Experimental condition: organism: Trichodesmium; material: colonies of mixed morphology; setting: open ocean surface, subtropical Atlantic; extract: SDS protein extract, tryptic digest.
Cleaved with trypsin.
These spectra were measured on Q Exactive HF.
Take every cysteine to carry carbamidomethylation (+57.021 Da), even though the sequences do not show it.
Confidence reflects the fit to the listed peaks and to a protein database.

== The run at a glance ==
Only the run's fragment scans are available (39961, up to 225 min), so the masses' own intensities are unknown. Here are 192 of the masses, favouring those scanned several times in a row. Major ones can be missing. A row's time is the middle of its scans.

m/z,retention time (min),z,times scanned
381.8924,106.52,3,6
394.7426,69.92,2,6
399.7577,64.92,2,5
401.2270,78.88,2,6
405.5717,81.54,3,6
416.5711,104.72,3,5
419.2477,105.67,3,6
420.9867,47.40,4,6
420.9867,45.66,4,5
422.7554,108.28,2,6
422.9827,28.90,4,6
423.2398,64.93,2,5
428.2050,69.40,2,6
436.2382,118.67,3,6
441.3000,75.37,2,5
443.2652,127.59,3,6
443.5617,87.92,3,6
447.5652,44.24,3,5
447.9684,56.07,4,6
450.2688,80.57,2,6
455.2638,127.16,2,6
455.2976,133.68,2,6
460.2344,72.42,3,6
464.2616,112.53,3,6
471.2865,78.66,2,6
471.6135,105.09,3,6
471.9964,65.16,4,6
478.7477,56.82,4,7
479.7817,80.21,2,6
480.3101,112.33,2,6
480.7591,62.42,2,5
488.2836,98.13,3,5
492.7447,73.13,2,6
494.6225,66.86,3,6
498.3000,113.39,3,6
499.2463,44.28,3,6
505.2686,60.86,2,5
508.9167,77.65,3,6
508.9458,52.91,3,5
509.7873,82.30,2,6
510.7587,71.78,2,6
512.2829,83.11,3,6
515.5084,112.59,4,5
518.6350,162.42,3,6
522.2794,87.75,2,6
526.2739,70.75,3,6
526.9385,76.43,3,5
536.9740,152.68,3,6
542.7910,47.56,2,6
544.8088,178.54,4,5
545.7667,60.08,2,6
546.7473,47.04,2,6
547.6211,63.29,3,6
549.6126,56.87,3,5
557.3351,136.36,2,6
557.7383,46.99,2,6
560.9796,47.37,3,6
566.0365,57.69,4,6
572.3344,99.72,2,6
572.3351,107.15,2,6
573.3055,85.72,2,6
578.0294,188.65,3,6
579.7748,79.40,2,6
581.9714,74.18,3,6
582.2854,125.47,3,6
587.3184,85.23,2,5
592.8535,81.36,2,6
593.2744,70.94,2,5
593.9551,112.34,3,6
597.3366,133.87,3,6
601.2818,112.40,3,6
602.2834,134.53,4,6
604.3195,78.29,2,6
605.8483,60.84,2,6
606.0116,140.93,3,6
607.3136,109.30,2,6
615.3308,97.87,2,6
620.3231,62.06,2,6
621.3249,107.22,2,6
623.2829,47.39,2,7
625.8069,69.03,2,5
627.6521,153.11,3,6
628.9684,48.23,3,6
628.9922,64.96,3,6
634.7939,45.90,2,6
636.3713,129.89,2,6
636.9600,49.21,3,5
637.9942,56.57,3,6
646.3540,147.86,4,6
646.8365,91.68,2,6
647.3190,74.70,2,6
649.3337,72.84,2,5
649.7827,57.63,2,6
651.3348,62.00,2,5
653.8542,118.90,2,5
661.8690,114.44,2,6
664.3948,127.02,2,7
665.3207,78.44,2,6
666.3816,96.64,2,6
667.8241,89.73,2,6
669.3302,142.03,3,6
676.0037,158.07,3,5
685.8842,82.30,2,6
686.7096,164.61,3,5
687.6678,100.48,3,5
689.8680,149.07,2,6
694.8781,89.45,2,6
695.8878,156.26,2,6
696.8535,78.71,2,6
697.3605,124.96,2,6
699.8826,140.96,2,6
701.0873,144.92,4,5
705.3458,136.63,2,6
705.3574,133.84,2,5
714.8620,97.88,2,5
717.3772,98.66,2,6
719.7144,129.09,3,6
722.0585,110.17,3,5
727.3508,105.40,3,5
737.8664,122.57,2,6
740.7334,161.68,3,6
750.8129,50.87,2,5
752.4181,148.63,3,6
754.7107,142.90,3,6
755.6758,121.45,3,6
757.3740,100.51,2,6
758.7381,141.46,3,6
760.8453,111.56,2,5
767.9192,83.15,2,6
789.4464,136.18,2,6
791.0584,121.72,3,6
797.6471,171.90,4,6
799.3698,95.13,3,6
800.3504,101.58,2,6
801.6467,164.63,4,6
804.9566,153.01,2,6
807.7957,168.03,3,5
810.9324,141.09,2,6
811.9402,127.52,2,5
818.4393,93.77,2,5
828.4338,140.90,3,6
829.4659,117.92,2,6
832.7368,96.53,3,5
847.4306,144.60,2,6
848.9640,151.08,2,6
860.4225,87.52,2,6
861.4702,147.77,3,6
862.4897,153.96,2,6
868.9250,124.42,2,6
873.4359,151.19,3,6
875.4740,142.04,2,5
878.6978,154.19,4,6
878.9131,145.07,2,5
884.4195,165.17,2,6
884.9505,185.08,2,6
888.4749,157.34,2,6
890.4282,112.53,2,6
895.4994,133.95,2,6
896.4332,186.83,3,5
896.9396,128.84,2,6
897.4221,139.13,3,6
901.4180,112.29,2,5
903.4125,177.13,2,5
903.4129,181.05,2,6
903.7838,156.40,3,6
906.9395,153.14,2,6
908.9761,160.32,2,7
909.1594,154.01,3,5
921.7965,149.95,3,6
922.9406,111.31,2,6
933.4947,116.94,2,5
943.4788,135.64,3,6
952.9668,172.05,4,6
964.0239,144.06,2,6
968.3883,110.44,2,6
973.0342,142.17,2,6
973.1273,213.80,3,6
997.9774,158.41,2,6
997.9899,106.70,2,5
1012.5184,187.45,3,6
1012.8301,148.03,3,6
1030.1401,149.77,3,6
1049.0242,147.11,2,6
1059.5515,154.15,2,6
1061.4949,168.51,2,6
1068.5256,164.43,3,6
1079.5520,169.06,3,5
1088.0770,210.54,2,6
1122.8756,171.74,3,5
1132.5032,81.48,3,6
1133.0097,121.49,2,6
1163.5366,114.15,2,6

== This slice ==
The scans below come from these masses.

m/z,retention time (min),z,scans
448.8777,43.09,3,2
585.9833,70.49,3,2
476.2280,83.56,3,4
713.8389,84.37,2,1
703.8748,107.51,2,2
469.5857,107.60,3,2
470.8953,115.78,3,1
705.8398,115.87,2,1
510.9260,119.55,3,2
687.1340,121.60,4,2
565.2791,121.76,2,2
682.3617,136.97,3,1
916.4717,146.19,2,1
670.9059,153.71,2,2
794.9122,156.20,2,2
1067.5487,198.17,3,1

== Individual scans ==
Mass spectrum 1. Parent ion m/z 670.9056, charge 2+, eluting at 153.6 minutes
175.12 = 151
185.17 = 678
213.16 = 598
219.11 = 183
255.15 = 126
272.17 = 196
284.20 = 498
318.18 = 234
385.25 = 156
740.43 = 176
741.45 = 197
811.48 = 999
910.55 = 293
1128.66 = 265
Peaks accounted for:
175.12	y1 +R
272.17	y2 +P
385.25	y3 +L
740.43	y7
811.48	y8 +A
910.55	y9 +V
1128.66	y11 +AF
213.16	b2 +LV
284.20	b3 +A
255.15	y2-NH3
185.17	a2
219.11	AF internal
318.18	VAF internal
Putative IDs: {"LVAFVANGAILPR": "firm, 99%"}

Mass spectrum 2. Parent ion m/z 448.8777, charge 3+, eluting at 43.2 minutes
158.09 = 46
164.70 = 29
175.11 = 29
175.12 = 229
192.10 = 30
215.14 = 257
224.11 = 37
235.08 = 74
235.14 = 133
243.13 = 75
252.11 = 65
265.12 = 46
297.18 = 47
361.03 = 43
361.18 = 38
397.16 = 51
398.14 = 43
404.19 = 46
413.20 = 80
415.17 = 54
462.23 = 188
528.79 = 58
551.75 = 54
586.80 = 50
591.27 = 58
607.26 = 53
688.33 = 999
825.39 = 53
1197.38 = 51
Peaks accounted for:
175.12	y1 +R
361.18	y3 +GE
462.23	y4 +T
591.27	y5 +E
688.33	y6 +P
825.39	y7 +H
413.20	y7 2+
551.75	y9 2+ +YN
243.13	b2 +LE
158.09	y1-NH3
404.19	y7-H2O 2+
607.26	y10-H2O 2+
215.14	a2
224.11	NH-CO internal
252.11	NH internal
415.17	YNH internal
Putative IDs: {"LEYNHPETGER": "firm, 99%"}

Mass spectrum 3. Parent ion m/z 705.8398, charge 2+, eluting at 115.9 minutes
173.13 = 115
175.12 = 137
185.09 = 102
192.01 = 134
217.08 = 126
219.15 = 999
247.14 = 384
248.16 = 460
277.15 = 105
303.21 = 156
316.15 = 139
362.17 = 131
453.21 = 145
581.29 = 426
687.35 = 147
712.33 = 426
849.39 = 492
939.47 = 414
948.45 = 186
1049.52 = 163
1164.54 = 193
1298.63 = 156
Peaks accounted for:
248.16	y2 +TK
581.29	y5 +FGE
712.33	y6 +M
849.39	y7 +H
948.45	y8 +V
1049.52	y9 +T
1164.54	y10 +D
247.14	b2 +FV
362.17	b3 +D
219.15	a2
217.08	DT internal
316.15	VDT internal
453.21	DTVH internal
Putative IDs: {"FVDTVHMFGETK": "firm, 99%"}

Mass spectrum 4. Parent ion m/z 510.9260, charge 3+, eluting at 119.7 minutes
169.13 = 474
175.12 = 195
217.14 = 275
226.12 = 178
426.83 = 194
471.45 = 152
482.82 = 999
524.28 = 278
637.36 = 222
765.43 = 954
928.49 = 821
Peaks accounted for:
175.12	y1 +R
524.28	y4 +TFT
637.36	y5 +L
765.43	y7 +GA
928.49	y8 +Y
217.14	a2
Putative IDs: {"IMDDKYGALTFTR": "good, 90%"}

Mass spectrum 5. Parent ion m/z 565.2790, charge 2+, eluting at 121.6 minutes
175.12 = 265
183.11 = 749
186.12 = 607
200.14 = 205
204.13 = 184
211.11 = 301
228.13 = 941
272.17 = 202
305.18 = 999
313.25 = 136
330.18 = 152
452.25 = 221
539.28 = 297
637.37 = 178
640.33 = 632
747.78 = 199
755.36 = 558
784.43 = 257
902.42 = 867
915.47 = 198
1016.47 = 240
Peaks accounted for:
204.13	y2 +GK
305.18	y3 +T
452.25	y4 +F
539.28	y5 +S
640.33	y6 +T
755.36	y7 +D
902.42	y8 +F
1016.47	y9 +N
228.13	b2 +LN
186.12	y2-H2O
211.11	b2-NH3
200.14	a2
Putative IDs: {"LNFDTSFTGK": "firm, 99%"}

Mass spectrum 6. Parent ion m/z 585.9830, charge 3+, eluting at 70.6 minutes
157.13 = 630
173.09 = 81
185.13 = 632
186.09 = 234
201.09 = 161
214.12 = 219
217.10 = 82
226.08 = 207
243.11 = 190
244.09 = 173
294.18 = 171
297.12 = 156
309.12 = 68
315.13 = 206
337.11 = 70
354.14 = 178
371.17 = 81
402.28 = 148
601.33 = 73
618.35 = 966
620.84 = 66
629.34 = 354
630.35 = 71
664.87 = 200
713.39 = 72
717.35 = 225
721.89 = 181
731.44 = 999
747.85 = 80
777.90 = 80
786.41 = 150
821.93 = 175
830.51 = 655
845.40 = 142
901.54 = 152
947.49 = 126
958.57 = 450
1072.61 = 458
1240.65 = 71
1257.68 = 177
Peaks accounted for:
402.28	y3 +RVK
618.35	y5 +SE
731.44	y6 +I
830.51	y7 +V
901.54	y8 +A
958.57	y9 +G
1072.61	y10 +N
1257.68	y12 +GQ
629.34	y12 2+
664.87	y13 2+ +A
721.89	y14 2+ +N
786.41	y15 2+ +E
821.93	y16 2+ +A
185.13	b2 +IA
601.33	y5-NH3
1240.65	y12-NH3
620.84	y12-NH3 2+
777.90	y15-NH3 2+
157.13	a2
173.09	AE-CO internal
186.09	NA internal
201.09	AE internal
226.08	EN-H2O internal
243.11	QN internal
244.09	EN internal
297.12	AEN-H2O internal
315.13	AEN internal
371.17	NAGQ internal
Putative IDs: {"IAENAGQNGAVISERVK": "firm, 99%"}

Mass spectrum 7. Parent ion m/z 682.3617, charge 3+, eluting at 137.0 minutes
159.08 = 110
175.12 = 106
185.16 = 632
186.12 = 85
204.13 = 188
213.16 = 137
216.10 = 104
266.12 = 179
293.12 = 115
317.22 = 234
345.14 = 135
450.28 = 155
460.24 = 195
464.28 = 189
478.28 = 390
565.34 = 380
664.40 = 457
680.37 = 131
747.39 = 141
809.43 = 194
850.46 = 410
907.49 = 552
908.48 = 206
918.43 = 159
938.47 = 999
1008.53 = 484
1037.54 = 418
Peaks accounted for:
204.13	y2 +GK
317.22	y3 +L
464.28	y4 +F
565.34	y5 +T
664.40	y6 +V
850.46	y8 +GE
907.49	y9 +G
1008.53	y10 +T
213.16	b2 +VL
478.28	b5 +AGH
809.43	b8 +PAY
938.47	b9 +E
1037.54	b10 +V
186.12	y2-H2O
185.16	a2
450.28	a5
159.08	TG internal
216.10	TGG internal
266.12	AGH internal
345.14	TGGE internal
Putative IDs: {"VLAGHPAYEVTGGEVTFLGK": "firm, 99%"}

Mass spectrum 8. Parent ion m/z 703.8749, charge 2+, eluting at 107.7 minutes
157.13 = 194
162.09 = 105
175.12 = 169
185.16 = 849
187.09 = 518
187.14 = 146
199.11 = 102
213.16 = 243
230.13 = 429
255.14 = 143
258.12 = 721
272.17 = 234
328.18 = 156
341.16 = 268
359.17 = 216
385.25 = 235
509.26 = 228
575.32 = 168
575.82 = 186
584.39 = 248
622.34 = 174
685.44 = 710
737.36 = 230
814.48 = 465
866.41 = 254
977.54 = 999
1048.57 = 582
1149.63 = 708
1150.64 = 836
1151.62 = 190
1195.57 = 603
Peaks accounted for:
175.12	y1 +R
272.17	y2 +P
385.25	y3 +L
584.39	y5 +AK
685.44	y6 +T
814.48	y7 +E
977.54	y8 +Y
1048.57	y9 +A
1149.63	y10 +T
575.32	y10 2+
258.12	b2 +AW
359.17	b3 +T
255.14	y2-NH3
341.16	b3-H2O
230.13	a2
575.82	y10 2+ isotope
1150.64	y10 isotope
Putative IDs: {"AWTAYETAKLPR": "firm, 99%"}

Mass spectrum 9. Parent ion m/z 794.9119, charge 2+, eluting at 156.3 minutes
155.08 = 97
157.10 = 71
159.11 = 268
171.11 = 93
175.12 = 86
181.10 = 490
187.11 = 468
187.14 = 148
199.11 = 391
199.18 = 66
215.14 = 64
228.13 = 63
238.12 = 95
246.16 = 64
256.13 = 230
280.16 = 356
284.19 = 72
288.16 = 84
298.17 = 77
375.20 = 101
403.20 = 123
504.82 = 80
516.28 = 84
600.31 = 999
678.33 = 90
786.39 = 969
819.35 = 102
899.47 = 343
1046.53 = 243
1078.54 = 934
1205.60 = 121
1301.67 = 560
Peaks accounted for:
175.12	y1 +R
246.16	y2 +A
375.20	y3 +E
600.31	y6 +PGA
786.39	y7 +W
899.47	y8 +I
1046.53	y9 +F
1301.67	y12 +PGT
187.11	b2 +SV
288.16	b3 +T
159.11	a2
155.08	PG internal
171.11	TP-CO internal
181.10	TP-H2O internal
199.11	TP internal
238.12	TPG-H2O internal
256.13	TPG internal
280.16	VTP-H2O internal
298.17	VTP internal
403.20	PGTF internal
516.28	PGTFI internal
Putative IDs: {"SVTPGTFIWPGAEAR": "firm, 99%"}

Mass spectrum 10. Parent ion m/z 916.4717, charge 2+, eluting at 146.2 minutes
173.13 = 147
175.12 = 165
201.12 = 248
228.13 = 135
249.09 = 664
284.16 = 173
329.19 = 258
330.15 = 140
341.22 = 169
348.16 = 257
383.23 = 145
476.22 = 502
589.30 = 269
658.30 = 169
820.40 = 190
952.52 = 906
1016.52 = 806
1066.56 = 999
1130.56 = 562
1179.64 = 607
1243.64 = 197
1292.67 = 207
Peaks accounted for:
175.12	y1 +R
820.40	y7
1016.52	y9 +PV
1130.56	y10 +N
1243.64	y11 +I
249.09	b2 +M[+15.9949]T
348.16	b3 +V
476.22	b4 +Q
589.30	b5 +L
952.52	y9-CH4SO
284.16	b3-CH4SO
330.15	b3-H2O
1066.56	b10-NH3
1179.64	b11-NH3
173.13	TV-CO internal
201.12	TV internal
228.13	VQ internal
341.22	VQL internal
Putative IDs: {"M[+15.9949]TVQLINPVAIEQGM[+15.9949]R": "firm, 99%"}

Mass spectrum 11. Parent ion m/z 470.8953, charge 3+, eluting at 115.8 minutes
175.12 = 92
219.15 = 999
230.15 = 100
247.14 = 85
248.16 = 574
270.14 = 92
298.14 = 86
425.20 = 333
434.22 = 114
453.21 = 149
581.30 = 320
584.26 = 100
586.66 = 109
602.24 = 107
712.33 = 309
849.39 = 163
Same neutral mass as scan 3, at another charge and at about the same time. Recurring here: that scan's b2, y2, y5, y6 and y7.
Peaks accounted for:
248.16	y2 +TK
434.22	y4 +GE
581.30	y5 +F
712.33	y6 +M
849.39	y7 +H
425.20	y7 2+
247.14	b2 +FV
230.15	y2-H2O
219.15	a2
453.21	DTVH internal
Putative IDs: {"FVDTVHMFGETK": "firm, 99%"}

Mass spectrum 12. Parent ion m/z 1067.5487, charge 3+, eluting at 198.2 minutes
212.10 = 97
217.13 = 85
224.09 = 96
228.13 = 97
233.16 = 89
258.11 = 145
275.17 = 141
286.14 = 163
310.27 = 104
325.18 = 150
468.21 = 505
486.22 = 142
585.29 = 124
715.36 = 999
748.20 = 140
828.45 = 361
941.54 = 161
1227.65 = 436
Peaks accounted for: no assignments
Putative IDs: not identified

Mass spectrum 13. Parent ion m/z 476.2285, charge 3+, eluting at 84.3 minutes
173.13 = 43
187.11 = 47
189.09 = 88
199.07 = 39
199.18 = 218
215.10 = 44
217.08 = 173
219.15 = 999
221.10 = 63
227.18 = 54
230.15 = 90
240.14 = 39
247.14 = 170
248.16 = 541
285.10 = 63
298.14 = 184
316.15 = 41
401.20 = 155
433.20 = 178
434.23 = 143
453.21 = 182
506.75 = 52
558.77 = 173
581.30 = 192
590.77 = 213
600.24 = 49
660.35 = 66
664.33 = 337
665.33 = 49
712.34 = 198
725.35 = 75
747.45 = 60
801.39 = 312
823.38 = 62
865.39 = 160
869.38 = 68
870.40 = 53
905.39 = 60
Compared with scan 3, the neutral mass is about 16.00 Da heavier. Recurring here: scan 3's b2, y2 and y5. Shifted by that mass: that scan's y7 to 865.39.
Peaks accounted for:
248.16	y2 +TK
434.23	y4 +GE
581.30	y5 +F
865.39	y7 +HM[+15.9949]
433.20	y7 2+
590.77	y10 2+ +DTV
247.14	b2 +FV
230.15	y2-H2O
664.33	y6-CH4SO
801.39	y7-CH4SO
401.20	y7-CH4SO 2+
558.77	y10-CH4SO 2+
219.15	a2
187.11	VD-CO internal
189.09	DT-CO internal
199.07	DT-H2O internal
215.10	VD internal
217.08	DT internal
285.10	HM[+15.9949] internal
298.14	VDT-H2O internal
316.15	VDT internal
453.21	DTVH internal
Putative IDs: {"FVDTVHM[+15.9949]FGETK": "good, 85%", "FVDTVH[+15.9949]MFGETK": "speculative, 5%"}
The fragments leave the site open.

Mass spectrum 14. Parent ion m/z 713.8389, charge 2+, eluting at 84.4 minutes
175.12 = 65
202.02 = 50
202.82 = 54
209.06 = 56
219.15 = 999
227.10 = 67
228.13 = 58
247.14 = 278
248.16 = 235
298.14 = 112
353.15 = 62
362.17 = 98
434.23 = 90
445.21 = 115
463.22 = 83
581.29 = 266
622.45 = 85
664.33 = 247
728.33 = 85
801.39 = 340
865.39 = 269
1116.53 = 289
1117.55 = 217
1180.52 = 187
Same neutral mass as scan 13, in a different charge state and at about the same time. Shared peaks include scan 13's b2, y2, y4, y5 and y7.
Peaks accounted for:
248.16	y2 +TK
434.23	y4 +GE
581.29	y5 +F
728.33	y6 +M[+15.9949]
865.39	y7 +H
1180.52	y10 +DTV
247.14	b2 +FV
362.17	b3 +D
463.22	b4 +T
664.33	y6-CH4SO
801.39	y7-CH4SO
1116.53	y10-CH4SO
445.21	b4-H2O
219.15	a2
Putative IDs: {"FVDTVHM[+15.9949]FGETK": "firm, 99%"}

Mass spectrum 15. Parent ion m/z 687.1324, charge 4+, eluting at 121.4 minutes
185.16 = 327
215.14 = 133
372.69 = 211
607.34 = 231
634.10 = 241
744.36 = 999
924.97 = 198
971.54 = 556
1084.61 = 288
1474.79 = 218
Peaks accounted for:
744.36	y6
372.69	y6 2+
971.54	y8 +VK
1084.61	y9 +I
634.10	y22 4+
185.16	a2
215.14	TI internal
607.34	PPEIAV internal
Putative IDs: {"VLPPEIAVKEQENTIIVKPQEQSR": "tentative, 60%"}

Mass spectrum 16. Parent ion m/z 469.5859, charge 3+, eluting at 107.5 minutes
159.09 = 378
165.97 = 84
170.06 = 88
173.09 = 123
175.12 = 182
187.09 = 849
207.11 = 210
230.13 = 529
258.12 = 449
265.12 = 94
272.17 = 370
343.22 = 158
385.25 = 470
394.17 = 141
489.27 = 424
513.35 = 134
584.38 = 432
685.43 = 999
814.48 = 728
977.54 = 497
The same neutral mass as scan 8, at another charge and at about the same time. Shared peaks include that scan's b2, y1, y2, y3, y5, y6, y7 and y8.
Peaks accounted for:
175.12	y1 +R
272.17	y2 +P
385.25	y3 +L
513.35	y4 +K
584.38	y5 +A
685.43	y6 +T
343.22	y6 2+
814.48	y7 +E
977.54	y8 +Y
489.27	y8 2+
258.12	b2 +AW
230.13	a2
173.09	TA internal
159.09	Imm-W
Putative IDs: {"AWTAYETAKLPR": "firm, 99%"}

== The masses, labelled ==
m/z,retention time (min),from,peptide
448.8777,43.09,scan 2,LEYNHPETGER
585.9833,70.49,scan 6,IAENAGQNGAVISERVK
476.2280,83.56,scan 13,FVDTVHM[+15.9949]FGETK (site uncertain)
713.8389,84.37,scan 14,FVDTVHM[+15.9949]FGETK
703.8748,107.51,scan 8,AWTAYETAKLPR
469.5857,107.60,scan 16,AWTAYETAKLPR
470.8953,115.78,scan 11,FVDTVHMFGETK
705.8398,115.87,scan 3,FVDTVHMFGETK
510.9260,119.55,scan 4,IMDDKYGALTFTR
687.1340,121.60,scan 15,VLPPEIAVKEQENTIIVKPQEQSR (uncertain)
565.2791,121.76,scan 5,LNFDTSFTGK
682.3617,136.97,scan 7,VLAGHPAYEVTGGEVTFLGK
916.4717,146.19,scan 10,M[+15.9949]TVQLINPVAIEQGM[+15.9949]R
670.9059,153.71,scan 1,LVAFVANGAILPR
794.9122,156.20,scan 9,SVTPGTFIWPGAEAR
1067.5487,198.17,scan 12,unlabelled